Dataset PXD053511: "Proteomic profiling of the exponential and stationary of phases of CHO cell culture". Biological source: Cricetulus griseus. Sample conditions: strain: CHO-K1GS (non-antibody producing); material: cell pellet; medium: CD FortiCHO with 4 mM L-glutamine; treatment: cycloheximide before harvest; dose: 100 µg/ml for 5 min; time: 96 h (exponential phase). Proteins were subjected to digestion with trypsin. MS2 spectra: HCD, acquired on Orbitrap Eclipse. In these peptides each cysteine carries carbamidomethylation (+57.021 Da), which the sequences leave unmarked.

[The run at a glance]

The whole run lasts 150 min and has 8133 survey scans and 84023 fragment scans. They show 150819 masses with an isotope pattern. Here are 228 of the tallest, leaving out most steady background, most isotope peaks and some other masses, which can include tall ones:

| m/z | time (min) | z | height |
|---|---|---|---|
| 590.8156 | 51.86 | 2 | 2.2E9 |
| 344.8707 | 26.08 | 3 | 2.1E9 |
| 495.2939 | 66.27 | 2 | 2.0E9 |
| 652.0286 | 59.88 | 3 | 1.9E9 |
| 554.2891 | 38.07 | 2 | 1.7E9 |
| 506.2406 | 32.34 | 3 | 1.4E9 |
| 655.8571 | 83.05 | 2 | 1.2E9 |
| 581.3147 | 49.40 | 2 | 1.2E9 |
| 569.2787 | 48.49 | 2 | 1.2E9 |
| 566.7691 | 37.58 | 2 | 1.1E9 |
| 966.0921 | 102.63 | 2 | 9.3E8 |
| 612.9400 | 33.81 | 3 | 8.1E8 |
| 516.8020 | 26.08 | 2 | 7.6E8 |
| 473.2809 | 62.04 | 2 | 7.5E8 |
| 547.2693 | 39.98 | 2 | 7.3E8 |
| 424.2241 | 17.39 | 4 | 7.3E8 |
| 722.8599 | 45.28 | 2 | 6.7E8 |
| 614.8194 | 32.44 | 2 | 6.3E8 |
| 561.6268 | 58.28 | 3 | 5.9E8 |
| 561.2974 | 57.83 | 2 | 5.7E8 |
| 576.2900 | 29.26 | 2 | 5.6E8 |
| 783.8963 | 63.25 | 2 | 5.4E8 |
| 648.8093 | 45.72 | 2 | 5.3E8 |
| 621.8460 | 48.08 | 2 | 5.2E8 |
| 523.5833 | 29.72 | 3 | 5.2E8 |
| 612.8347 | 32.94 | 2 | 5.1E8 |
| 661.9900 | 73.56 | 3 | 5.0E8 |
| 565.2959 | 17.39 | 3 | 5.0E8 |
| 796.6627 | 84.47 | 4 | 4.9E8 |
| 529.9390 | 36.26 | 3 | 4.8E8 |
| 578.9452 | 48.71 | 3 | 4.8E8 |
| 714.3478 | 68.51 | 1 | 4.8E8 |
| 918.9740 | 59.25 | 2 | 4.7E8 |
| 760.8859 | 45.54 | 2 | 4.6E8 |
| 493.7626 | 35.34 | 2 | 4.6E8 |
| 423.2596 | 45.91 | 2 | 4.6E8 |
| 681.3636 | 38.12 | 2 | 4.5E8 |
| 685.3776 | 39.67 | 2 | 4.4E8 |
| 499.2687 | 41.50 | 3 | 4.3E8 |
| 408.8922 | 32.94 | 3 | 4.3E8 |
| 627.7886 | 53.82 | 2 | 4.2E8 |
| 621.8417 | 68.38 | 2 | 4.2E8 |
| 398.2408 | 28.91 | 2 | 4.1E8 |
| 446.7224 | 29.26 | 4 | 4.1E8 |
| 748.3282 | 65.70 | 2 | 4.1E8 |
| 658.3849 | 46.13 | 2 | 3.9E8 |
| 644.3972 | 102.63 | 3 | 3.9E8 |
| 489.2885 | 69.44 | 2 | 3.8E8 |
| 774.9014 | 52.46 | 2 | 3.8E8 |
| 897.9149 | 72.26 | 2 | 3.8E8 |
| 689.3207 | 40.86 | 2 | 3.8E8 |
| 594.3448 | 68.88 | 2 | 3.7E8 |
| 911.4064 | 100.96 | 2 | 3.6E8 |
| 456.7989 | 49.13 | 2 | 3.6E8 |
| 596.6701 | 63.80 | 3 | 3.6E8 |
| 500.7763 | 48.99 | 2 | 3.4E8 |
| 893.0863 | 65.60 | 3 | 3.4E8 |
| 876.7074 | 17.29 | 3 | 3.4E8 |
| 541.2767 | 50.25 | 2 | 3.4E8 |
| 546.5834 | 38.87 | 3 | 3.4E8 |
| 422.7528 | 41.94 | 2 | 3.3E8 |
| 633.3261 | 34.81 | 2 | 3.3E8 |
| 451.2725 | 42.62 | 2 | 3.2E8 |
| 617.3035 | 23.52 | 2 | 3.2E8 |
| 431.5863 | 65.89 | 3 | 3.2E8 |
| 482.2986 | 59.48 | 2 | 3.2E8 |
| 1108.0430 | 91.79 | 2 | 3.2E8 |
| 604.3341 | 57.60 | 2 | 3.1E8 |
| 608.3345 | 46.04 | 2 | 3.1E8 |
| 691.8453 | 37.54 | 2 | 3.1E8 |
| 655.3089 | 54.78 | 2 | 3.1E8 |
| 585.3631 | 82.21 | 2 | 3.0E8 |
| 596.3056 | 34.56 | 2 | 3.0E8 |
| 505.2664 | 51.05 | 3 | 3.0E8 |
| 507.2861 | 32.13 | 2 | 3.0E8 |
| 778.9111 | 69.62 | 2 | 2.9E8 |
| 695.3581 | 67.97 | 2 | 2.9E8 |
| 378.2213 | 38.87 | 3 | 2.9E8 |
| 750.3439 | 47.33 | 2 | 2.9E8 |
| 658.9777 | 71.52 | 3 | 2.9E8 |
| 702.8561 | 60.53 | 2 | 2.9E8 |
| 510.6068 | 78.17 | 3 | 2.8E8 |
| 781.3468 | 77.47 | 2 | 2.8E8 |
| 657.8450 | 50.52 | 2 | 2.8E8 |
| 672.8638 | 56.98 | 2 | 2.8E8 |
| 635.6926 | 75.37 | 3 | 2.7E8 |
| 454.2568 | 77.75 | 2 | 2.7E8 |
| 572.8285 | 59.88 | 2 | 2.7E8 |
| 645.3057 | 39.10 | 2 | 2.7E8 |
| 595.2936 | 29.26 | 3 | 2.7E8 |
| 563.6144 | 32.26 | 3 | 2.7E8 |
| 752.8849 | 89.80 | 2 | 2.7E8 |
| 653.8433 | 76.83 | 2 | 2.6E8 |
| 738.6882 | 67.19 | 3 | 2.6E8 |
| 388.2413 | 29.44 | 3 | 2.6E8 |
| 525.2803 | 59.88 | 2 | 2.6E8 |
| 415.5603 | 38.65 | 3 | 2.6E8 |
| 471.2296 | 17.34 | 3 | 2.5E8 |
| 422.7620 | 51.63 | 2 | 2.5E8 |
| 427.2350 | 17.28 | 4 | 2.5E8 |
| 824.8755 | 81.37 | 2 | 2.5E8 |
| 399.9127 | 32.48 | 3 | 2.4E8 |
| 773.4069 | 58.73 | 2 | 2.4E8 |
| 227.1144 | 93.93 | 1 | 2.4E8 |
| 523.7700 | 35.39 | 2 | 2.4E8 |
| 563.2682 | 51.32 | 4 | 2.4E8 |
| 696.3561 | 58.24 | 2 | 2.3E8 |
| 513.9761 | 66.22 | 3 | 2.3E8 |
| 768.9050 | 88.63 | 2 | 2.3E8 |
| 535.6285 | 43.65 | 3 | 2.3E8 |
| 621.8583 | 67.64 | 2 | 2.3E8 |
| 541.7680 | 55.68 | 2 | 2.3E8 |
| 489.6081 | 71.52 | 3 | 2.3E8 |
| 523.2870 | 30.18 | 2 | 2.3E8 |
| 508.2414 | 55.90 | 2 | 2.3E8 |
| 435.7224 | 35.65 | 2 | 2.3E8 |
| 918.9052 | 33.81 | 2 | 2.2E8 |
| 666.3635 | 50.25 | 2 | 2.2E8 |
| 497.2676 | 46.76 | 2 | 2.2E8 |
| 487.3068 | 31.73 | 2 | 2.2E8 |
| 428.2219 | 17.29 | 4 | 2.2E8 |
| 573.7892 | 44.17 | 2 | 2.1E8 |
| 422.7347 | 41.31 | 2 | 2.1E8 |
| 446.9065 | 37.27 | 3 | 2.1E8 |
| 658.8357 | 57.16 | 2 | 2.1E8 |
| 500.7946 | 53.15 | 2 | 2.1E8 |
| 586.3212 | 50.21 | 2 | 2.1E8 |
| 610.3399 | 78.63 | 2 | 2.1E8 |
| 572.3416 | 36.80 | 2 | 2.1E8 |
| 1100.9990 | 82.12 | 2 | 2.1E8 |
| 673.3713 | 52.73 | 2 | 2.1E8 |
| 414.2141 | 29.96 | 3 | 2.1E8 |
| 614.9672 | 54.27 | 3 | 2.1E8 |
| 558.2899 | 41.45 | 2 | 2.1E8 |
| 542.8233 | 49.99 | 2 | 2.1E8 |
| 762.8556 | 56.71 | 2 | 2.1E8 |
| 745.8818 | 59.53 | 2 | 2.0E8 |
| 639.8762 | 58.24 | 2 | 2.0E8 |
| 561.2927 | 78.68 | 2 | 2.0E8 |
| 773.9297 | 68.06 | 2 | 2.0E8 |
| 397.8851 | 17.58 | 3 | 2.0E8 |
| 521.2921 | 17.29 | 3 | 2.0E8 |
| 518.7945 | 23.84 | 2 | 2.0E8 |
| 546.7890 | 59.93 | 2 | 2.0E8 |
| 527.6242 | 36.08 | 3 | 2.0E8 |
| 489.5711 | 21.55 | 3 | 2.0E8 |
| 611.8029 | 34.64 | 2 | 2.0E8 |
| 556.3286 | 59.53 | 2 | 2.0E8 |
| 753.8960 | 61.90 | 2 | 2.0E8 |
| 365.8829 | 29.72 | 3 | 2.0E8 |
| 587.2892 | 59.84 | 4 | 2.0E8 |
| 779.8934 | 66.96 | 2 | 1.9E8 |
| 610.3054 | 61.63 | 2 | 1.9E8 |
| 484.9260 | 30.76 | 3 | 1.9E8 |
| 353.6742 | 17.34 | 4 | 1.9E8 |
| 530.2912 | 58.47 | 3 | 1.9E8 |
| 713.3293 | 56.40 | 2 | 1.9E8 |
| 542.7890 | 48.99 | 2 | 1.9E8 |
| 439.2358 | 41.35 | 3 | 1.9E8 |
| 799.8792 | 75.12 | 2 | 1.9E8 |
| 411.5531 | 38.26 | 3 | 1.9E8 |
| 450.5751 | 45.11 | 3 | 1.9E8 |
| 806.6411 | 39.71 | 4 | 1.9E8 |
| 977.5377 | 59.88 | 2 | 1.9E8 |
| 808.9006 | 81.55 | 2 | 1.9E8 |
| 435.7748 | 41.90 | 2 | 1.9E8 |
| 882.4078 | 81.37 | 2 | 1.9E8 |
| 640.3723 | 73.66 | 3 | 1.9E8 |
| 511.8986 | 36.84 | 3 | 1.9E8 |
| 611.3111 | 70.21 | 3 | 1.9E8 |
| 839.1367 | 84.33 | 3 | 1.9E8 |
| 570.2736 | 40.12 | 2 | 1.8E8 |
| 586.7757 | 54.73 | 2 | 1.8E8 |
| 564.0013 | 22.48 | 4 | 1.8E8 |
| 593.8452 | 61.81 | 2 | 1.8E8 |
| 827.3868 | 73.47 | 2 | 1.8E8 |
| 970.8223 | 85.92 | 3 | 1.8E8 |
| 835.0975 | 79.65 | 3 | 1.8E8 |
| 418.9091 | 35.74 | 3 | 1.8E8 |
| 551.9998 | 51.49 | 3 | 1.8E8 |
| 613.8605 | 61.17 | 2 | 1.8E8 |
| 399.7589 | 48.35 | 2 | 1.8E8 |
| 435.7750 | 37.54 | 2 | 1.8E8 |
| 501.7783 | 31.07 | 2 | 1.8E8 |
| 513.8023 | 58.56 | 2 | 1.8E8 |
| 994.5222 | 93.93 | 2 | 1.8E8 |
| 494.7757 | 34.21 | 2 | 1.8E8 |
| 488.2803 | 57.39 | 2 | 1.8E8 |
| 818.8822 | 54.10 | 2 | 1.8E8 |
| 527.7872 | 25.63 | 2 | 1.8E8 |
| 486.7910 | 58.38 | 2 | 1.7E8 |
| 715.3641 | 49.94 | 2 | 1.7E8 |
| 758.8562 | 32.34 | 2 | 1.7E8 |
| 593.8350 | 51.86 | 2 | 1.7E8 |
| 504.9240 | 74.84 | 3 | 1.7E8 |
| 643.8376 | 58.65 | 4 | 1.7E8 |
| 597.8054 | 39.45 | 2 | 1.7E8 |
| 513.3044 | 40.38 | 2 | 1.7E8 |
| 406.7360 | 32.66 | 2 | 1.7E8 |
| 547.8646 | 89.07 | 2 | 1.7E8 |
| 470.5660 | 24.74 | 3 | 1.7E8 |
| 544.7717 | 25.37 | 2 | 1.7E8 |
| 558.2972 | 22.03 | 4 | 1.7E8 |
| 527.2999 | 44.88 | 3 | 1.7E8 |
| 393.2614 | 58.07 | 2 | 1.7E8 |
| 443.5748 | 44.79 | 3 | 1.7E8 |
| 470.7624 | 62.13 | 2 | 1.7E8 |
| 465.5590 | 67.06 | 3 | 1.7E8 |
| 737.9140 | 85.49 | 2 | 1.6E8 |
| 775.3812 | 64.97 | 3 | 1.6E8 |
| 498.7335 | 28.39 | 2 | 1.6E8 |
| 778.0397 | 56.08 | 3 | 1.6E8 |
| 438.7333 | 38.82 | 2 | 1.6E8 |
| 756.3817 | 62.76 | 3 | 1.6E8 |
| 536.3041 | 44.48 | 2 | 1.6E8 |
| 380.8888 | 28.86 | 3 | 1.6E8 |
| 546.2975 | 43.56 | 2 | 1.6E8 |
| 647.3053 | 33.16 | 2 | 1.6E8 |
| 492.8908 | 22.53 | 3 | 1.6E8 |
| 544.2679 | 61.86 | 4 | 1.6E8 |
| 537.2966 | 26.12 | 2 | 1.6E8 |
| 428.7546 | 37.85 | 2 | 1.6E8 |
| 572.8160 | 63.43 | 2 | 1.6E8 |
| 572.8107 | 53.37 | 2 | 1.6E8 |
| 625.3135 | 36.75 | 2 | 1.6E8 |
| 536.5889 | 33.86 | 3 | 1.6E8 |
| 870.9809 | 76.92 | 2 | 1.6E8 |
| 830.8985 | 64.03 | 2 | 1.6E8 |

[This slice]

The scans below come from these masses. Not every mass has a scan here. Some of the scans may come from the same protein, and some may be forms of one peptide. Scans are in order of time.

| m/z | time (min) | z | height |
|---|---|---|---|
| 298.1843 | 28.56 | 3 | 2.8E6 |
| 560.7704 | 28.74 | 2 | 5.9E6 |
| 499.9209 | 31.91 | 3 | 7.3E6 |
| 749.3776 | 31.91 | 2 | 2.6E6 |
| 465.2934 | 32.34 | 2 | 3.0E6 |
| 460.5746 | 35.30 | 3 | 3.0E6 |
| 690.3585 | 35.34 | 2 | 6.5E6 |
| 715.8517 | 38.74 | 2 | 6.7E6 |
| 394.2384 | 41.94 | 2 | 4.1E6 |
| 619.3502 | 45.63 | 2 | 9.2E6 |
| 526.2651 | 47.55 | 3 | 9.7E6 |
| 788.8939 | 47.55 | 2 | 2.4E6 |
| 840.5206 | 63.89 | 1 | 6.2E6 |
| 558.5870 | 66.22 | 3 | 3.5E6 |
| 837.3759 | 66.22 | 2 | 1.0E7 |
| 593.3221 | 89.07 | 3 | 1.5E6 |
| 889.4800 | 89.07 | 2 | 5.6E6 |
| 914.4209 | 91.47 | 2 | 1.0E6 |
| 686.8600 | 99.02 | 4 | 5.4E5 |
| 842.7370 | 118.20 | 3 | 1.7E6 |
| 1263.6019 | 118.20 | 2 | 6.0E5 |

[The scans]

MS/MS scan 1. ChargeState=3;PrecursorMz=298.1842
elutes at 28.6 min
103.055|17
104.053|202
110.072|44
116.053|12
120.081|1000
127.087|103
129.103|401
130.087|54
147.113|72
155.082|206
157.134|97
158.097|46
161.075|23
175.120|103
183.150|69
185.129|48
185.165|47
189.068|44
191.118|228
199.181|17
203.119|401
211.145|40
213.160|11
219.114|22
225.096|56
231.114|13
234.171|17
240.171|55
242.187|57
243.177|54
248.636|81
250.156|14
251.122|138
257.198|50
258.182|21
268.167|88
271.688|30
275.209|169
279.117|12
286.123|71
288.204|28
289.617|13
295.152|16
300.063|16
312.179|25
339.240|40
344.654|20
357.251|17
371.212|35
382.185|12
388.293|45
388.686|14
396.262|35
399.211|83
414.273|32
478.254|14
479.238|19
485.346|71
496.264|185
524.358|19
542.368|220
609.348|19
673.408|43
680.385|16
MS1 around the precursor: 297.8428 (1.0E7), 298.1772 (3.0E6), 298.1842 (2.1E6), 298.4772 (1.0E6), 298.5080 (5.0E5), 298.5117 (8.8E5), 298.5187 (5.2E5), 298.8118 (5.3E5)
Peptide matches: {"VLALPSHR": 0.90}
Source protein: RNA-binding protein 28 (Rbm28, A0A3L7IIC6)
Ion assignments: imm H at 110.072, y_1 at 175.120, a_2 at 185.165, b_2 at 213.160, y_4^2+ at 248.636, y_2-NH3 at 295.152, y_2 at 312.179, y_3-NH3 at 382.185, y_3 at 399.211, y_4-H2O at 478.254, y_4-NH3 at 479.238, y_4 at 496.264, y_5 at 609.348, y_6 at 680.385
Probably mixed in: AFMGPLKK (3+), giving y_1 at 147.113, b_2 at 219.114, y_2 at 275.209, y_3 at 388.293, y_4 at 485.346, y_5 at 542.368, y_6 at 673.408

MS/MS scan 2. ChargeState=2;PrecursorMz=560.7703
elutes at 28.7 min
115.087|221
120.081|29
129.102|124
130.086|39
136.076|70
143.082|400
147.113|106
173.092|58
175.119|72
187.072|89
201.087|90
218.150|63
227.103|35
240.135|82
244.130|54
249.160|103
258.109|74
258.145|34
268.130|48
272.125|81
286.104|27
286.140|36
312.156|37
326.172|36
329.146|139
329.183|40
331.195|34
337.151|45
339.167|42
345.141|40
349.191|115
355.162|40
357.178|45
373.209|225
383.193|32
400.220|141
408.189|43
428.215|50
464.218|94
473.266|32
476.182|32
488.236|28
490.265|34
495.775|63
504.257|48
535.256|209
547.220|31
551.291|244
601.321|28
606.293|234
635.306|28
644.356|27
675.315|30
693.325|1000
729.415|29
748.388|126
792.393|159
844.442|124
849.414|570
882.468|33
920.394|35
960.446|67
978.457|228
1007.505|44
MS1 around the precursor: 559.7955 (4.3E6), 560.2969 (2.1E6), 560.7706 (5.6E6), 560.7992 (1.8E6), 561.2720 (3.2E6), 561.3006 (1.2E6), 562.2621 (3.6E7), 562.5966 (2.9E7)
Peptide matches: {"AAEGVSAADMAK": 0.99}
Source protein: RNA-binding protein 28 (Rbm28, A0A3L7IIC6)
Ion assignments: a_2 at 115.087, y_1-H2O at 129.102, y_1-NH3 at 130.086, b_2 at 143.082, y_1 at 147.113, internal AE-CO at 173.092, internal EG at 187.072, internal AE at 201.087, y_2 at 218.150, internal VSA-H2O at 240.135, a_3 at 244.130, internal AEG at 258.109, internal VSA at 258.145, internal EGV-H2O at 268.130, b_3 at 272.125, internal EGV at 286.140, b_4 at 329.146, internal VSAA at 329.183, internal SAAD at 345.141, y_3 at 349.191, internal AEGV at 357.178, a_5 at 400.220, b_5 at 428.215, y_4 at 464.218, y_5 at 535.256, y_6 at 606.293, y_7-H2O at 675.315, y_7 at 693.325, y_8 at 792.393, y_9 at 849.414, y_10-H2O at 960.446, y_10 at 978.457
Probably mixed in: LYDKIDPEK (2+), giving y_3 at 373.209, y_4 at 488.236, y_5 at 601.321, y_6 at 729.415, b_6 at 748.388, y_7 at 844.442, y_8 at 1007.505

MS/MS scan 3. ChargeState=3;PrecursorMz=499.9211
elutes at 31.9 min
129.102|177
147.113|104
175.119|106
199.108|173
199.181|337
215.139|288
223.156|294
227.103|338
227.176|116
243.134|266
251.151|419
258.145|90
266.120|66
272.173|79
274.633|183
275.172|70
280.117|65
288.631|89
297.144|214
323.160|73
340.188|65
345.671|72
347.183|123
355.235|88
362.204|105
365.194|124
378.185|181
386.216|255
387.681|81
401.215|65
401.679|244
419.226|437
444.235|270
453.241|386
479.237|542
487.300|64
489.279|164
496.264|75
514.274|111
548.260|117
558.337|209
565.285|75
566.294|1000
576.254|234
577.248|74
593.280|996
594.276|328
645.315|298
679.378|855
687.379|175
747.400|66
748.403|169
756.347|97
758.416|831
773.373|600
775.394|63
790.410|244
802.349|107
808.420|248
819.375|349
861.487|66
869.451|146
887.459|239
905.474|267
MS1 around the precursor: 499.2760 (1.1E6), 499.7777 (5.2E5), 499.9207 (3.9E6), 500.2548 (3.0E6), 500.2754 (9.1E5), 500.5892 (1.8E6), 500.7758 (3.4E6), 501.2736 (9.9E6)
Peptide matches: {"HINNNPEIFGSQK": 0.99}
Source protein: RNA-binding protein 28 (Rbm28, A0A3L7IIC6)
Ion assignments: y_1-H2O at 129.102, y_1 at 147.113, internal PE-CO at 199.108, internal EI-CO at 215.139, a_2 at 223.156, internal PE at 227.103, internal EI at 243.134, b_2 at 251.151, y_2-NH3 at 258.145, y_2 at 275.172, b_5-NH3^2+ at 288.631, b_5^2+ at 297.144, internal PEI at 340.188, b_6^2+ at 345.671, b_3-H2O at 347.183, y_3 at 362.204, b_3 at 365.194, y_4-H2O at 401.215, b_7-NH3^2+ at 401.679, y_4 at 419.226, y_8-H2O^2+ at 444.235, y_8^2+ at 453.241, b_4 at 479.237, a_5 at 565.285, y_5 at 566.294, b_5-NH3 at 576.254, b_5 at 593.280, y_6 at 679.378, y_7-H2O at 790.410, b_7-NH3 at 802.349, y_7 at 808.420, b_7 at 819.375, y_8-H2O at 887.459, y_8 at 905.474

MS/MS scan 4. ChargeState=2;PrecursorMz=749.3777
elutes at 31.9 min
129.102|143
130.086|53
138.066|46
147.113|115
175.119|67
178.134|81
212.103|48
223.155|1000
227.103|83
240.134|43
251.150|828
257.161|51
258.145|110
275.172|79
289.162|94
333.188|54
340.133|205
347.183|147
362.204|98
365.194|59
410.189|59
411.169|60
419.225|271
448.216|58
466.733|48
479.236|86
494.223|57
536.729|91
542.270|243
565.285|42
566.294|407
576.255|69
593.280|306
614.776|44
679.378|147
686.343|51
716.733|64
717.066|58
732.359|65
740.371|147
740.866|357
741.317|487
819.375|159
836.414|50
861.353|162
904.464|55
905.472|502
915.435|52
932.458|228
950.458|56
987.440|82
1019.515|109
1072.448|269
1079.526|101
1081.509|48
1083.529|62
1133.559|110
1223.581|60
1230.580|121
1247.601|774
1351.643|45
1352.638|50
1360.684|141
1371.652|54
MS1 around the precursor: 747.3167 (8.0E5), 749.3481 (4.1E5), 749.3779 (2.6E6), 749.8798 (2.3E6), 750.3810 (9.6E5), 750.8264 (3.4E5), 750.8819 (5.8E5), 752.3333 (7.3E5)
The same neutral mass as scan 3, at another charge and at about the same time. Shared peaks include scan 3's b_7, y_1, y_2, y_3, y_4, y_5, y_6 and y_8.
Peptide matches: {"HINNNPEIFGSQK": 0.99}
Source protein: RNA-binding protein 28 (Rbm28, A0A3L7IIC6)
Ion assignments: y_1-H2O at 129.102, y_1-NH3 at 130.086, y_1 at 147.113, internal NP at 212.103, a_2 at 223.155, internal PE at 227.103, b_2 at 251.150, y_2-H2O at 257.161, y_2-NH3 at 258.145, y_2 at 275.172, b_3-H2O at 347.183, y_3 at 362.204, b_3 at 365.194, b_7^2+ at 410.189, y_4 at 419.225, b_8^2+ at 466.733, b_4 at 479.236, a_5 at 565.285, y_5 at 566.294, b_5-NH3 at 576.255, b_5 at 593.280, y_6 at 679.378, precursor-H2O^2+ at 740.371, precursor-NH3^2+ at 740.866, b_7 at 819.375, a_8 at 904.464, y_8 at 905.472, b_8-NH3 at 915.435, b_8 at 932.458, y_9 at 1019.515, b_9 at 1079.526, y_10 at 1133.559, b_11 at 1223.581, y_11-NH3 at 1230.580, y_11 at 1247.601, b_12 at 1351.643, b_12 M+1 at 1352.638, y_12 at 1360.684

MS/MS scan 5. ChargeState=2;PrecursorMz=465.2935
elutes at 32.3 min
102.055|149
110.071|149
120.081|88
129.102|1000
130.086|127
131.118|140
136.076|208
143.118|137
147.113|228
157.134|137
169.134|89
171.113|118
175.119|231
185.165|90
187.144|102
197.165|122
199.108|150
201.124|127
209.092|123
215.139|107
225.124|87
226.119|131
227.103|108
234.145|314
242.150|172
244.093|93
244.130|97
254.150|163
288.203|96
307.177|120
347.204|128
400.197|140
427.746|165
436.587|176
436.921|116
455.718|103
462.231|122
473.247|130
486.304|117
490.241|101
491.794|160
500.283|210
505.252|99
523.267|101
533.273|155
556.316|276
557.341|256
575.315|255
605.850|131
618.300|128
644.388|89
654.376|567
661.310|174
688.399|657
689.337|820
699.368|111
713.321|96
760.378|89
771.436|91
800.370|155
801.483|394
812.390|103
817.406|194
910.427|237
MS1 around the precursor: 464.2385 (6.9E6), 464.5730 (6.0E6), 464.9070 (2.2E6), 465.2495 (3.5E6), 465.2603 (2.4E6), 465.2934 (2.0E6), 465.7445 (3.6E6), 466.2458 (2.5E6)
Peptide matches: {"KLLLDATR": 0.99}
Source protein: RNA-binding protein 28 (Rbm28, A0A3L7IIC6)
Ion assignments: y_1 at 175.119, y_3 at 347.204, y_4 at 462.231, y_5 at 575.315, y_6 at 688.399, y_7 at 801.483

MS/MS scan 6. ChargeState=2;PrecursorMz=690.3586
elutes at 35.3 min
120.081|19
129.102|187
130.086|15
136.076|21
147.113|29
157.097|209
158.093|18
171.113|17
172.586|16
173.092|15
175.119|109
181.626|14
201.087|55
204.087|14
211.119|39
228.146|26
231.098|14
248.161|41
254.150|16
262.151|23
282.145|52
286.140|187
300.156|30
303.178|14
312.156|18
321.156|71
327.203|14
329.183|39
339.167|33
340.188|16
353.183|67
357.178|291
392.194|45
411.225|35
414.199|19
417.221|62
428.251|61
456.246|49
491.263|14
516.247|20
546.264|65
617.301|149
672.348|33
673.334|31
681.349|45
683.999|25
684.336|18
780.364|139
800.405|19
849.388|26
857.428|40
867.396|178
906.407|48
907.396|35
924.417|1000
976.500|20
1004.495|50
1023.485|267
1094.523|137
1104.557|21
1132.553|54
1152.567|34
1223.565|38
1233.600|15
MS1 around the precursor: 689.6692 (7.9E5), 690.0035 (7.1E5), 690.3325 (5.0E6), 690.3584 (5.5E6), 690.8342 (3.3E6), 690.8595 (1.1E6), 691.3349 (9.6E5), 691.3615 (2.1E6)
Peptide matches: {"ARPTSWTGFQTK": 0.90}
Source protein: RNA-binding protein 28 (Rbm28, A0A3L7IIC6)
Ion assignments: imm F at 120.081, y_1-H2O at 129.102, y_1-NH3 at 130.086, y_1 at 147.113, b_2-NH3 at 211.119, b_2 at 228.146, y_2 at 248.161, b_7-NH3^2+ at 392.194, b_11^2+ at 617.301, b_7 at 800.405, b_8 at 857.428, a_9 at 976.500, b_9 at 1004.495, a_10 at 1104.557, b_10 at 1132.553, y_10 at 1152.567, b_11 at 1233.600

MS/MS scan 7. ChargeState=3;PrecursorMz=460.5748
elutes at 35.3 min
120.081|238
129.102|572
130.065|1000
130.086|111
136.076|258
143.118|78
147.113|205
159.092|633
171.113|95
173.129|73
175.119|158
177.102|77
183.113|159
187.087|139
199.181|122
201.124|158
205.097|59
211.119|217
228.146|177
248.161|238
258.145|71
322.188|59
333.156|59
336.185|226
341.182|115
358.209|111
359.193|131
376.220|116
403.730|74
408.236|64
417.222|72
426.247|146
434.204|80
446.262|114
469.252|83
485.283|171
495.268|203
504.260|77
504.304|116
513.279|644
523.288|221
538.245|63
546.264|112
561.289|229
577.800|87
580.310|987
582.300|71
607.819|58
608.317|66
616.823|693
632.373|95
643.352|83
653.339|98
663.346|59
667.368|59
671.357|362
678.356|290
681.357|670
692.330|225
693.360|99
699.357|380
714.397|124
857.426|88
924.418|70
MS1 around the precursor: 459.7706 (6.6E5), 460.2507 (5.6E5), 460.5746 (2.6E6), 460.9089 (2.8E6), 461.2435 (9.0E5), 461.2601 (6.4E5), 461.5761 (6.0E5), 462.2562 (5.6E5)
Same neutral mass as scan 6, at another charge and at about the same time. Shared peaks include that scan's b_2, b_8, y_1 and y_2.
Peptide matches: {"ARPTSWTGFQTK": 0.99}
Source protein: RNA-binding protein 28 (Rbm28, A0A3L7IIC6)
Ion assignments: imm F at 120.081, y_1-H2O at 129.102, y_1-NH3 at 130.086, y_1 at 147.113, imm W at 159.092, internal GF-CO at 177.102, internal GF at 205.097, b_2-NH3 at 211.119, b_2 at 228.146, y_2 at 248.161, internal GFQ at 333.156, y_6^2+ at 341.182, y_3-H2O at 358.209, y_3-NH3 at 359.193, y_3 at 376.220, b_4-H2O at 408.236, b_4 at 426.247, internal TGFQ at 434.204, a_5 at 485.283, b_5-H2O at 495.268, b_5 at 513.279, y_4 at 523.288, y_5 at 580.310, y_6-H2O at 663.346, y_6 at 681.357, b_6 at 699.357, b_8 at 857.426

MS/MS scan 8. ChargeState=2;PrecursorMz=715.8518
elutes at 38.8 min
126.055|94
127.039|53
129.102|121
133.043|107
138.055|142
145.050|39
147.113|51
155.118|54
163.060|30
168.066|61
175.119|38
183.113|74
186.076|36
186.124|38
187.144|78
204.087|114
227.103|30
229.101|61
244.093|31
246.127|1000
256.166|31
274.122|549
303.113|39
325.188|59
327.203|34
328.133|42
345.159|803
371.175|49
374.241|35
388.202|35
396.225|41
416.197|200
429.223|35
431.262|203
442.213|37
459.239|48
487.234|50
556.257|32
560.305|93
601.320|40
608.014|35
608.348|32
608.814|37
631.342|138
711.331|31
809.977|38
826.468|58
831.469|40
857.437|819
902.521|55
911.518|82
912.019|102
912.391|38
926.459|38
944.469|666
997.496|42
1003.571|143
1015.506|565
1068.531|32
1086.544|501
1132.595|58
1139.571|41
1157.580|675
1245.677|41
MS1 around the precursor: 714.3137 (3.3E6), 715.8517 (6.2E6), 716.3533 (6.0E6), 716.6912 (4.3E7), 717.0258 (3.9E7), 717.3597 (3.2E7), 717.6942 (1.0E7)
Peptide matches: {"CLAAASPEAEGGGLK": 0.99}
Source protein: RNA-binding protein 28 (Rbm28, A0A3L7IIC6)
Ion assignments: y_1-H2O at 129.102, a_1 at 133.043, y_1 at 147.113, internal PE at 227.103, internal EGG at 244.093, a_2 at 246.127, internal LAA at 256.166, b_2 at 274.122, internal LAAA at 327.203, b_3 at 345.159, y_4 at 374.241, a_4 at 388.202, b_4 at 416.197, y_9^2+ at 429.223, y_5 at 431.262, a_5 at 459.239, b_5 at 487.234, b_6-H2O at 556.257, y_6 at 560.305, y_7 at 631.342, y_9 at 857.437, y_10-H2O at 926.459, y_10 at 944.469, y_11-H2O at 997.496, y_11 at 1015.506, y_12-H2O at 1068.531, y_12 at 1086.544, y_13-H2O at 1139.571, y_13 at 1157.580

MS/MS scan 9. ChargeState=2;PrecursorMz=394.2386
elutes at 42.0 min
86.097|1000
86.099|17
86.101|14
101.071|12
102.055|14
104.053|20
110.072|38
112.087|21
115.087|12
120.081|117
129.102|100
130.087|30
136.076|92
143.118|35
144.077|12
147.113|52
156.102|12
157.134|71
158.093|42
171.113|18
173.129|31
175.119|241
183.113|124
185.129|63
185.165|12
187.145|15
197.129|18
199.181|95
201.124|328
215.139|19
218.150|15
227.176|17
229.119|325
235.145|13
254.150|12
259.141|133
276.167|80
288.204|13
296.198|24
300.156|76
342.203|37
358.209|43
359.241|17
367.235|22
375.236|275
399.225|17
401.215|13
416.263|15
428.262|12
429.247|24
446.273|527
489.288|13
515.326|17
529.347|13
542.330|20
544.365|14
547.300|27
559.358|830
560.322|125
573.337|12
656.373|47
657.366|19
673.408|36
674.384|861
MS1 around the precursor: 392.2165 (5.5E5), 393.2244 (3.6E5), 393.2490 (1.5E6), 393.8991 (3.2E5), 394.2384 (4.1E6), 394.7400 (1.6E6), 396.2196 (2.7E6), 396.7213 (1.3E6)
Peptide matches: {"IDLAVTR": 0.98}
Source protein: RNA-binding protein 28 (Rbm28, A0A3L7IIC6)
Ion assignments: imm L/I at 86.097, imm R-NH3 at 112.087, internal AV-CO at 143.118, internal LA-CO at 157.134, y_1-NH3 at 158.093, internal AV at 171.113, y_1 at 175.119, internal LA at 185.129, a_2 at 201.124, b_2 at 229.119, y_2-NH3 at 259.141, y_2 at 276.167, internal DLA at 300.156, b_3 at 342.203, y_3-NH3 at 358.209, y_3 at 375.236, internal DLAV at 399.225, y_4-H2O at 428.262, y_4-NH3 at 429.247, y_4 at 446.273, y_5-NH3 at 542.330, y_5 at 559.358, y_6-H2O at 656.373, y_6 at 674.384

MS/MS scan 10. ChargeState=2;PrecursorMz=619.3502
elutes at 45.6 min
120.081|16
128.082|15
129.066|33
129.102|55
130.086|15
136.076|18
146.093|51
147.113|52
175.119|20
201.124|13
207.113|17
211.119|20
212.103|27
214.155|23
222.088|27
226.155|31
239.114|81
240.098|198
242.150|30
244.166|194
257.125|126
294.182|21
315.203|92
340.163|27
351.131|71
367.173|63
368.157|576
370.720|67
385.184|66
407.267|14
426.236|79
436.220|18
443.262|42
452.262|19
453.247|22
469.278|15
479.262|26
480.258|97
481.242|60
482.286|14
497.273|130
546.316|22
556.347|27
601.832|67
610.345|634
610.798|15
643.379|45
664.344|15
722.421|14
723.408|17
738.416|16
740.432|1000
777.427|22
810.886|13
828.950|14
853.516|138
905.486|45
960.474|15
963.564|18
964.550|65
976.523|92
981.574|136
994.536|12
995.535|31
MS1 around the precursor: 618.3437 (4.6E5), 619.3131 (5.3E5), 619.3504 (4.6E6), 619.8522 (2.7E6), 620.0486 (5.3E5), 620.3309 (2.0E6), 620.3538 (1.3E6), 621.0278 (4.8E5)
Peptide matches: {"QQQLPSLQAPK": 0.99}
Source protein: RNA-binding protein 28 (Rbm28, A0A3L7IIC6)
Ion assignments: y_1-H2O at 129.102, y_1-NH3 at 130.086, y_1 at 147.113, internal SL at 201.124, internal QL-CO at 214.155, y_2-H2O at 226.155, b_2-H2O at 239.114, b_2-NH3 at 240.098, internal QL at 242.150, y_2 at 244.166, b_2 at 257.125, y_3 at 315.203, b_3-H2O at 367.173, b_3-NH3 at 368.157, y_7^2+ at 370.720, b_3 at 385.184, y_4-NH3 at 426.236, y_4 at 443.262, b_4-H2O at 480.258, b_4-NH3 at 481.242, y_9-H2O^2+ at 482.286, internal PSLQA at 497.273, y_10-H2O^2+ at 546.316, y_5 at 556.347, precursor-H2O^2+ at 610.345, y_6 at 643.379, b_6-H2O at 664.344, y_7-H2O at 722.421, y_7-NH3 at 723.408, y_7 at 740.432, b_7-H2O at 777.427, y_8 at 853.516, b_8-H2O at 905.486, y_9-H2O at 963.564, y_9-NH3 at 964.550, b_9-H2O at 976.523, y_9 at 981.574, b_9 at 994.536

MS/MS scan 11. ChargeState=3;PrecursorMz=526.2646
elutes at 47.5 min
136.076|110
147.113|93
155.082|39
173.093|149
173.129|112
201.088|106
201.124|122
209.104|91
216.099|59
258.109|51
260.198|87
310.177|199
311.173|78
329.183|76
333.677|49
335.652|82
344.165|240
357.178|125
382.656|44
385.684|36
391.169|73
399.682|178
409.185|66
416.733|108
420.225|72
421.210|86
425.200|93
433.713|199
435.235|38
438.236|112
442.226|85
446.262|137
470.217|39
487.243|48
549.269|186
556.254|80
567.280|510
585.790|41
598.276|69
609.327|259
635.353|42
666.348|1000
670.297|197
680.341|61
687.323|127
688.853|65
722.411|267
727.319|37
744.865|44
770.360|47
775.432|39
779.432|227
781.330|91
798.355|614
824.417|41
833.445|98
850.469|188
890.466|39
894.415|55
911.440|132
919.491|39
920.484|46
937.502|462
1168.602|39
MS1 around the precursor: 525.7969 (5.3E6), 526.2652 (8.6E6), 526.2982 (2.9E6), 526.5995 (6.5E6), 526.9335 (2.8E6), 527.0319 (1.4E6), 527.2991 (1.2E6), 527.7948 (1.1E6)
Peptide matches: {"AEAHFNQLVEQYK": 0.99}
Source protein: RNA-binding protein 28 (Rbm28, A0A3L7IIC6)
Ion assignments: imm Y at 136.076, y_1 at 147.113, a_2 at 173.093, b_2 at 201.088, internal AH at 209.104, internal EQ at 258.109, y_2 at 310.177, y_5^2+ at 333.677, b_6^2+ at 335.652, internal VEQ at 357.178, b_7^2+ at 399.682, b_4 at 409.185, y_3-H2O at 420.225, y_3-NH3 at 421.210, y_3 at 438.236, internal AHFN at 470.217, y_4-H2O at 549.269, b_5 at 556.254, y_4 at 567.280, y_5 at 666.348, b_6 at 670.297, y_11-NH3^2+ at 680.341, y_11^2+ at 688.853, y_12-NH3^2+ at 744.865, a_7 at 770.360, y_6 at 779.432, b_7-NH3 at 781.330, b_7 at 798.355, y_7-NH3 at 890.466, b_8-NH3 at 894.415, b_8 at 911.440, y_9 at 1168.602

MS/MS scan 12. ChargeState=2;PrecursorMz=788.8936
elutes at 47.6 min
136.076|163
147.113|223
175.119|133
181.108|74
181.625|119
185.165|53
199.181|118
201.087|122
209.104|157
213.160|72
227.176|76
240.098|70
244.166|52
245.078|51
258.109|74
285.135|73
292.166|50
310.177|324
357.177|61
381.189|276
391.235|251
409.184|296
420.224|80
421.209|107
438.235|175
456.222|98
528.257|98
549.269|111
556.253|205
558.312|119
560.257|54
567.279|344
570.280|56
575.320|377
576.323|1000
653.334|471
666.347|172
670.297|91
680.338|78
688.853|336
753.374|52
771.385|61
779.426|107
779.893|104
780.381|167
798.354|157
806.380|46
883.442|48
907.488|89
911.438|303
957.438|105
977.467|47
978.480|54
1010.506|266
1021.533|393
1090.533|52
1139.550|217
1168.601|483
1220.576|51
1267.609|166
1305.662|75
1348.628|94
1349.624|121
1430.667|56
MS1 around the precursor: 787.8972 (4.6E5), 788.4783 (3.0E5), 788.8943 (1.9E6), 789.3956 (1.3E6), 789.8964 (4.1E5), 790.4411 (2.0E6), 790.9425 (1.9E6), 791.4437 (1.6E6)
The same neutral mass as scan 11, in a different charge state and at about the same time. The peaks in common include that scan's y_1, y_2, y_3, y_4, y_5, y_6, y_9 and y_11^2+.
Peptide matches: {"AEAHFNQLVEQYK": 0.99}
Source protein: RNA-binding protein 28 (Rbm28, A0A3L7IIC6)
Ion assignments: imm Y at 136.076, y_1 at 147.113, internal AH-CO at 181.108, internal LV-CO at 185.165, b_2 at 201.087, internal AH at 209.104, internal LV at 213.160, internal EQ-H2O at 240.098, internal EQ at 258.109, internal HF at 285.135, y_2-H2O at 292.166, y_2 at 310.177, internal VEQ at 357.177, a_4 at 381.189, b_4 at 409.184, y_3-H2O at 420.224, y_3-NH3 at 421.209, y_3 at 438.235, b_8^2+ at 456.222, a_5 at 528.257, y_4-H2O at 549.269, b_5 at 556.253, y_4 at 567.279, b_10^2+ at 570.280, y_10^2+ at 653.334, y_5 at 666.347, b_6 at 670.297, y_11-NH3^2+ at 680.338, y_11^2+ at 688.853, y_12^2+ at 753.374, y_6 at 779.426, precursor-H2O^2+ at 779.893, precursor-NH3^2+ at 780.381, b_7 at 798.354, a_8 at 883.442, y_7 at 907.488, b_8 at 911.438, b_9 at 1010.506, y_8 at 1021.533, b_10 at 1139.550, y_9 at 1168.601, b_11 at 1267.609, y_10 at 1305.662, b_12 at 1430.667

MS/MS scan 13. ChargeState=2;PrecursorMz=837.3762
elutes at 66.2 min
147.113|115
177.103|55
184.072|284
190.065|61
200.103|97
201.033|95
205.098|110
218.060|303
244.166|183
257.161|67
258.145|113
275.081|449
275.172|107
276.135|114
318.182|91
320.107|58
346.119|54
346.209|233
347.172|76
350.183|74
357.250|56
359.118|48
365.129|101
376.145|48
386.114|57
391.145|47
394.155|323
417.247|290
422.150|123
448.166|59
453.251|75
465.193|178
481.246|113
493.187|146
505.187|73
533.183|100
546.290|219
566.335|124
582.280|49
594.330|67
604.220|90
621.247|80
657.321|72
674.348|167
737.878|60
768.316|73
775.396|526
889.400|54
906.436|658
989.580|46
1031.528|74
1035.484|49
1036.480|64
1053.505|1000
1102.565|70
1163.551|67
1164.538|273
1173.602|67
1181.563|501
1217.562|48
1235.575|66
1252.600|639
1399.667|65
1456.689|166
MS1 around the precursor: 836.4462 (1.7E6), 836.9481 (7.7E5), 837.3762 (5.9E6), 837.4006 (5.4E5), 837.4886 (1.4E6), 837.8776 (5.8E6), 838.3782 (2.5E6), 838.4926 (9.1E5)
Peptide matches: {"GCGFAQFMTQEAAQK": 0.99}
Source protein: RNA-binding protein 28 (Rbm28, A0A3L7IIC6)
Ion assignments: y_1 at 147.113, internal GF-CO at 177.103, a_2 at 190.065, internal AQ at 200.103, internal GF at 205.098, b_2 at 218.060, y_2-H2O at 257.161, y_2-NH3 at 258.145, b_3 at 275.081, y_2 at 275.172, internal QF at 276.135, y_3 at 346.209, internal FAQ at 347.172, internal CGF at 365.129, a_4 at 394.155, y_4 at 417.247, b_4 at 422.150, a_5 at 465.193, b_5 at 493.187, y_5 at 546.290, y_10-H2O^2+ at 582.280, b_6-NH3 at 604.220, b_6 at 621.247, y_6-NH3 at 657.321, y_6 at 674.348, b_7 at 768.316, y_7 at 775.396, y_8 at 906.436, y_9-NH3 at 1036.480, y_9 at 1053.505, y_10-H2O at 1163.551, y_10-NH3 at 1164.538, y_10 at 1181.563, y_11-NH3 at 1235.575, y_11 at 1252.600, y_12 at 1399.667, y_13 at 1456.689

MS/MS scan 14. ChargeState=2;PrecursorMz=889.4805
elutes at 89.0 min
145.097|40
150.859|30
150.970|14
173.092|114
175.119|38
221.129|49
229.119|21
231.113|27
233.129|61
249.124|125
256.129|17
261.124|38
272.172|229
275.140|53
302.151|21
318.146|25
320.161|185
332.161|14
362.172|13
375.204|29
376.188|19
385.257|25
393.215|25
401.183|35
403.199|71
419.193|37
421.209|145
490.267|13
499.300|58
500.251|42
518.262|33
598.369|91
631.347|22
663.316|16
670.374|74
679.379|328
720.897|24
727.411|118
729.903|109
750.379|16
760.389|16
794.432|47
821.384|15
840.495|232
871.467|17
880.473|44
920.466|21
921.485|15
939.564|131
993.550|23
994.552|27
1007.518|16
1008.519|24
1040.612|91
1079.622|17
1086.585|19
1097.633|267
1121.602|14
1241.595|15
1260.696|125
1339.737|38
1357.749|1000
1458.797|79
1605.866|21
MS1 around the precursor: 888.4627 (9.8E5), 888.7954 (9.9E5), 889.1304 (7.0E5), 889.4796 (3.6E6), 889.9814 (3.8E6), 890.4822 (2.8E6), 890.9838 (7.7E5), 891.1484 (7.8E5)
Peptide matches: {"TAFTPYGTVLEVNIPR": 0.99}
Source protein: RNA-binding protein 28 (Rbm28, A0A3L7IIC6)
Ion assignments: a_2 at 145.097, b_2 at 173.092, y_1 at 175.119, internal FT-CO at 221.129, internal EV at 229.119, internal FT-H2O at 231.113, internal PY-CO at 233.129, internal FT at 249.124, internal PY at 261.124, y_2 at 272.172, b_3-H2O at 302.151, internal PYG at 318.146, b_3 at 320.161, internal TPY at 362.172, y_3 at 385.257, a_4 at 393.215, b_4-H2O at 403.199, internal TPYG at 419.193, b_4 at 421.209, a_5 at 490.267, y_4 at 499.300, b_5-H2O at 500.251, b_5 at 518.262, y_5 at 598.369, internal PYGTVL at 631.347, b_6-H2O at 663.316, y_12-H2O^2+ at 670.374, y_12^2+ at 679.379, y_13-H2O^2+ at 720.897, y_6 at 727.411, y_13^2+ at 729.903, y_14-H2O^2+ at 794.432, b_8-H2O at 821.384, y_7 at 840.495, precursor-H2O^2+ at 880.473, y_8 at 939.564, y_9 at 1040.612, y_10-H2O at 1079.622, y_10 at 1097.633, y_11 at 1260.696, y_12-H2O at 1339.737, y_12 at 1357.749, y_13 at 1458.797, y_14 at 1605.866

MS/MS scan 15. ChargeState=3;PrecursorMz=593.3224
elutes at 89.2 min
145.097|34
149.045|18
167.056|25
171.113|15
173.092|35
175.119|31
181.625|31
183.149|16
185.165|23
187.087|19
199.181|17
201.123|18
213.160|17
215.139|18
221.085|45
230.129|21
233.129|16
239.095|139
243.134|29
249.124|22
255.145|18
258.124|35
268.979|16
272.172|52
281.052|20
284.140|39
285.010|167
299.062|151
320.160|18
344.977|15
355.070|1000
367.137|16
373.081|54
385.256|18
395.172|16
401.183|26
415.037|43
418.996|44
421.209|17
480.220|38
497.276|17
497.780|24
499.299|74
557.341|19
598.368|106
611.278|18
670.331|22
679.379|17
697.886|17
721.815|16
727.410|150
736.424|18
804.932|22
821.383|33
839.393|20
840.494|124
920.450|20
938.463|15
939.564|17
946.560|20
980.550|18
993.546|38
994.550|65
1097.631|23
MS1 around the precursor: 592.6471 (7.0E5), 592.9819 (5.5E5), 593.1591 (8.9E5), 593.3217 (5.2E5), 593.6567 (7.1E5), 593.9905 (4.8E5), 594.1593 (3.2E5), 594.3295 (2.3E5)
The same neutral mass as scan 14, at another charge and at about the same time. The peaks in common include that scan's y_3, y_4, y_5, y_6, y_7, y_8, y_10 and y_12^2+.
Peptide matches: {"TAFTPYGTVLEVNIPR": 0.99}
Source protein: RNA-binding protein 28 (Rbm28, A0A3L7IIC6)
Ion assignments: a_2 at 145.097, b_2 at 173.092, y_1 at 175.119, y_2-NH3 at 255.145, y_2 at 272.172, b_3 at 320.160, y_3 at 385.256, b_4 at 421.209, y_4 at 499.299, y_5 at 598.368, y_12^2+ at 679.379, y_6 at 727.410, b_8-H2O at 821.383, b_8 at 839.393, y_7 at 840.494, b_9-H2O at 920.450, b_9 at 938.463, y_8 at 939.564, y_10 at 1097.631

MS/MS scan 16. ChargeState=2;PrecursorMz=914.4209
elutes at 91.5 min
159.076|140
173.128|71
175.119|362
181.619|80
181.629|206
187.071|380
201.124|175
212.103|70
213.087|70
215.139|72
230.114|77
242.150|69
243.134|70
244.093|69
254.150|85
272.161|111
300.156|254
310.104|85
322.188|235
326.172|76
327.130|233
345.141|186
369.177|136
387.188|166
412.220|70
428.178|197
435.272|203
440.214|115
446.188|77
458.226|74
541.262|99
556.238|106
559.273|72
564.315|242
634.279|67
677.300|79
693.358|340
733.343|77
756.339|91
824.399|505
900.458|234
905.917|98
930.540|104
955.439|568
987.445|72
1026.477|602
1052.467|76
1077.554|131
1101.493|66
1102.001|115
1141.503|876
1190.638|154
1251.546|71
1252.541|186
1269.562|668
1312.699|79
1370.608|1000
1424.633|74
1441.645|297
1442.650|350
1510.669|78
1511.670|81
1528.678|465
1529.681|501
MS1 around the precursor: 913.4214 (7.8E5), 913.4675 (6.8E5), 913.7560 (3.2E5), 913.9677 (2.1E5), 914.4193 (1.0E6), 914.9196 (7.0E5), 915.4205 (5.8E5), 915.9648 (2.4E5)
Peptide matches: {"GEISATQDAMMEEIFR": 0.99}
Source protein: Bleomycin hydrolase (A0A8C2LWQ4)
Ion assignments: a_2 at 159.076, internal IS-CO at 173.128, y_1 at 175.119, b_2 at 187.071, internal IS at 201.124, internal TQ-H2O at 212.103, internal EI-CO at 215.139, internal TQ at 230.114, internal EI at 243.134, internal QD at 244.093, a_3 at 272.161, b_3 at 300.156, y_2 at 322.188, internal TQD-H2O at 327.130, internal TQD at 345.141, b_4-H2O at 369.177, b_4 at 387.188, y_3 at 435.272, b_5-H2O at 440.214, b_5 at 458.226, b_6-H2O at 541.262, b_6 at 559.273, y_4 at 564.315, y_11-NH3^2+ at 677.300, y_5 at 693.358, y_6 at 824.399, y_7 at 955.439, y_8 at 1026.477, y_9 at 1141.503, y_10-H2O at 1251.546, y_10-NH3 at 1252.541, y_10 at 1269.562, y_11 at 1370.608, y_12-NH3 at 1424.633, y_12 at 1441.645, y_12 M+1 at 1442.650, y_13-H2O at 1510.669, y_13-H2O M+1 at 1511.670, y_13 at 1528.678, y_13 M+1 at 1529.681

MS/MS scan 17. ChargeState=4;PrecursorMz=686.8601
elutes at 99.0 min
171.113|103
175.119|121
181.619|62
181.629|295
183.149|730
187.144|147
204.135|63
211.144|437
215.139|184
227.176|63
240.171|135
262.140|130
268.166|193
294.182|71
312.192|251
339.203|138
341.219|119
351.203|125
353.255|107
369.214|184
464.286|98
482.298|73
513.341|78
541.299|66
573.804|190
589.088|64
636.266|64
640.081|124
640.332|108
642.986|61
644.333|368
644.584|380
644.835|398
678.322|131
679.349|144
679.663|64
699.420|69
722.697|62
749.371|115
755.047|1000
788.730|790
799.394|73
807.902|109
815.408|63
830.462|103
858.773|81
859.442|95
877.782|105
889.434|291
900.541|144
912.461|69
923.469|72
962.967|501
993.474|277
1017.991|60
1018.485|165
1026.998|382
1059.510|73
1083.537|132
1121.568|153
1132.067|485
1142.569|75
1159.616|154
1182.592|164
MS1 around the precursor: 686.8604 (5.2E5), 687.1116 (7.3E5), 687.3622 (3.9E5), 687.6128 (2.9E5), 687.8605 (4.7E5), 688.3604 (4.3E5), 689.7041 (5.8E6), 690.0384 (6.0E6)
Peptide matches: {"IGPITPLQFYQEHVKPLFNMEDK": 0.99}
Source protein: Bleomycin hydrolase (A0A8C2LWQ4)
Ion assignments: b_2 at 171.113, internal PI-CO at 183.149, internal PI at 211.144, a_3 at 240.171, y_2 at 262.140, b_3 at 268.166, internal PIT-H2O at 294.182, internal PIT at 312.192, internal PLQ at 339.203, internal GPIT at 369.214, b_5-H2O at 464.286, b_5 at 482.298, y_5 at 636.266, y_21^4+ at 644.333, y_21^4+ M+1 at 644.584, y_21^4+ M+2 at 644.835, y_11^2+ at 679.349, y_17^3+ at 722.697, y_18^3+ at 755.047, y_19^3+ at 788.730, y_13-NH3^2+ at 799.394, y_13^2+ at 807.902, y_21^3+ at 858.773, y_22^3+ at 877.782, y_14^2+ at 889.434, y_15^2+ at 962.967, y_8 at 993.474, y_16-H2O^2+ at 1017.991, y_16-NH3^2+ at 1018.485, y_16^2+ at 1026.998, y_17^2+ at 1083.537, y_9 at 1121.568, y_18^2+ at 1132.067, y_19^2+ at 1182.592
Probably mixed in: TLTDIMWPVIGK (2+), giving y_2 at 204.135, b_2 at 215.139, y_5 at 513.341, y_6 at 699.420, y_7 at 830.462, y_10 at 1159.616

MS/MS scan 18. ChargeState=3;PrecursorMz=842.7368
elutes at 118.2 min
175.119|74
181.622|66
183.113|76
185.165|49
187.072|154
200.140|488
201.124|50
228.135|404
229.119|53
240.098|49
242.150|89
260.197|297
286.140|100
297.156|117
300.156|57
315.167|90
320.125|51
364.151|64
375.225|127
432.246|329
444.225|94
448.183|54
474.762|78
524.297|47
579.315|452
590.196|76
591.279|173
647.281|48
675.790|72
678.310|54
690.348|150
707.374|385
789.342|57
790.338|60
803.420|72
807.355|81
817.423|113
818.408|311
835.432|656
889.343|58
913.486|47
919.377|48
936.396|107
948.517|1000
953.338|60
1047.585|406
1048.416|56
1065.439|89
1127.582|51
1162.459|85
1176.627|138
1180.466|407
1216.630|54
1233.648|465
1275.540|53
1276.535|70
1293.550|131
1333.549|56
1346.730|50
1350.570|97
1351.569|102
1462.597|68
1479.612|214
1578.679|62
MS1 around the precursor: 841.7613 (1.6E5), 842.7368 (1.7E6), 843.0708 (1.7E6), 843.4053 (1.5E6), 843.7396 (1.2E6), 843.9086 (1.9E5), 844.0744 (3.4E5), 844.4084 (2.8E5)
Peptide matches: {"NLSFESEEEDLGEVLQQFGDLK": 0.99}
Source protein: RNA-binding protein 28 (Rbm28, A0A3L7IIC6)
Ion assignments: internal LS-H2O at 183.113, internal GE at 187.072, a_2 at 200.140, internal LS at 201.124, b_2 at 228.135, internal DL at 229.119, internal LQ at 242.150, y_2 at 260.197, internal DLG at 286.140, b_3-H2O at 297.156, internal LGE at 300.156, b_3 at 315.167, internal FGD at 320.125, internal SFE at 364.151, y_3 at 375.225, y_4 at 432.246, b_4-H2O at 444.225, internal QFGD at 448.183, y_8^2+ at 474.762, y_9^2+ at 524.297, y_5 at 579.315, b_5 at 591.279, b_6 at 678.310, y_6-NH3 at 690.348, y_6 at 707.374, b_7-H2O at 789.342, b_7 at 807.355, y_7-H2O at 817.423, y_7-NH3 at 818.408, y_7 at 835.432, b_8-NH3 at 919.377, b_8 at 936.396, y_8 at 948.517, y_9 at 1047.585, b_9-NH3 at 1048.416, b_9 at 1065.439, b_10-H2O at 1162.459, y_10 at 1176.627, b_10 at 1180.466, y_11-NH3 at 1216.630, y_11 at 1233.648, b_11-H2O at 1275.540, b_11-NH3 at 1276.535, b_11 at 1293.550, b_12-NH3 at 1333.549, y_12 at 1346.730, b_12 at 1350.570, b_12 M+1 at 1351.569, b_13-NH3 at 1462.597, b_13 at 1479.612, b_14 at 1578.679

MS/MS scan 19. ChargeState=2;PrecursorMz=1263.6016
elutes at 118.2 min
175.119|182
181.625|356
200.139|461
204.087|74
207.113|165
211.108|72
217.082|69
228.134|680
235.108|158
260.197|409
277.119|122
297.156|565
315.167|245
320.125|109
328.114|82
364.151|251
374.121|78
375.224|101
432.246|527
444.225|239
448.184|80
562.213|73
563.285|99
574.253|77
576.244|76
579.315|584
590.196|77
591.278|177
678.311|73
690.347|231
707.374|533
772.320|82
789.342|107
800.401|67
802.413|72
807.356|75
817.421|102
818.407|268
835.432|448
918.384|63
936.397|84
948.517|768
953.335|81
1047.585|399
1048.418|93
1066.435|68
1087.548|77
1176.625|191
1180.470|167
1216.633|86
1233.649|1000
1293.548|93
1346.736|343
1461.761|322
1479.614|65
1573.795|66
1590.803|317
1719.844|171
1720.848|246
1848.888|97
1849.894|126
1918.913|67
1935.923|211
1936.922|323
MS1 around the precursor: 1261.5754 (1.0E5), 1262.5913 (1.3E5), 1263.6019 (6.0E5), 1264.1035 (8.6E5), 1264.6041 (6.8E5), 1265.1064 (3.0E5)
Same neutral mass as scan 18, at another charge and at about the same time. Recurring here: that scan's y_5, y_6, y_7, y_8, y_9, y_10, y_11 and y_12.
Peptide matches: {"NLSFESEEEDLGEVLQQFGDLK": 0.99}
Source protein: RNA-binding protein 28 (Rbm28, A0A3L7IIC6)
Ion assignments: a_2 at 200.139, internal SF-CO at 207.113, b_2-NH3 at 211.108, internal ES at 217.082, b_2 at 228.134, internal SF at 235.108, y_2 at 260.197, internal FE at 277.119, b_3-H2O at 297.156, b_3 at 315.167, internal FGD at 320.125, internal SFE at 364.151, internal EED at 374.121, y_3 at 375.224, y_4 at 432.246, b_4-H2O at 444.225, internal QFGD at 448.184, a_5 at 563.285, b_5-NH3 at 574.253, y_5 at 579.315, b_5 at 591.278, b_6 at 678.311, y_6-NH3 at 690.347, y_6 at 707.374, b_7-H2O at 789.342, b_7 at 807.356, y_7-H2O at 817.421, y_7-NH3 at 818.407, y_7 at 835.432, b_8-H2O at 918.384, b_8 at 936.397, y_8 at 948.517, y_9 at 1047.585, b_9-NH3 at 1048.418, y_10 at 1176.625, b_10 at 1180.470, y_11-NH3 at 1216.633, y_11 at 1233.649, b_11 at 1293.548, y_12 at 1346.736, y_13 at 1461.761, b_13 at 1479.614, y_14 at 1590.803, y_15 at 1719.844, y_15 M+1 at 1720.848, y_16 at 1848.888, y_16 M+1 at 1849.894, y_17 at 1935.923, y_17 M+1 at 1936.922

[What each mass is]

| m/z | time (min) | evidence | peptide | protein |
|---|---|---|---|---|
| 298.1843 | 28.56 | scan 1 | VLALPSHR | Rbm28 |
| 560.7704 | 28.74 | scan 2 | AAEGVSAADMAK | Rbm28 |
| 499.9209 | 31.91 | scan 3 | HINNNPEIFGSQK | Rbm28 |
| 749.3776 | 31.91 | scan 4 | HINNNPEIFGSQK | Rbm28 |
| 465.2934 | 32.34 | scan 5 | KLLLDATR | Rbm28 |
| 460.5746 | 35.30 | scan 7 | ARPTSWTGFQTK | Rbm28 |
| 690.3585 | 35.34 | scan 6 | ARPTSWTGFQTK | Rbm28 |
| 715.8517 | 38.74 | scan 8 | CLAAASPEAEGGGLK | Rbm28 |
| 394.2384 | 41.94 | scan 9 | IDLAVTR | Rbm28 |
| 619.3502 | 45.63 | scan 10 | QQQLPSLQAPK | Rbm28 |
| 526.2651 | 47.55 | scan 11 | AEAHFNQLVEQYK | Rbm28 |
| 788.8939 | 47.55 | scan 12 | AEAHFNQLVEQYK | Rbm28 |
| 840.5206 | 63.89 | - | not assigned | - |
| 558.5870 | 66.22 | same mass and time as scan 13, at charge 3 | GCGFAQFMTQEAAQK | Rbm28 |
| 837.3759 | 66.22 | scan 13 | GCGFAQFMTQEAAQK | Rbm28 |
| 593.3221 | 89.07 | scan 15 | TAFTPYGTVLEVNIPR | Rbm28 |
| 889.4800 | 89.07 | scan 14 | TAFTPYGTVLEVNIPR | Rbm28 |
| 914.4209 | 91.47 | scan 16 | GEISATQDAMMEEIFR | Bleomycin hydrolase (A0A8C2LWQ4) |
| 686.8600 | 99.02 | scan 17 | IGPITPLQFYQEHVKPLFNMEDK | Bleomycin hydrolase (A0A8C2LWQ4) |
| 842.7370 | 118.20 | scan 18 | NLSFESEEEDLGEVLQQFGDLK | Rbm28 |
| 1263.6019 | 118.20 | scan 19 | NLSFESEEEDLGEVLQQFGDLK | Rbm28 |

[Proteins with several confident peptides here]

- Scans 1, 2, 3, 4, 5, 6, 7, 8, 9, 10, 11, 12, 13, 14, 15, 18 and 19: 12 peptides of RNA-binding protein 28 (Rbm28, A0A3L7IIC6). These scans cover residues 132-147, 362-383, 398-427, 435-441, 475-486, 526-533, 580-592, 662-673, 690-697, 728-738 and 746-758 of its 779 residues.
- Scans 16 and 17: 2 peptides of Bleomycin hydrolase (A0A8C2LWQ4). These scans cover residues 203-218 and 245-267 of its 458 residues.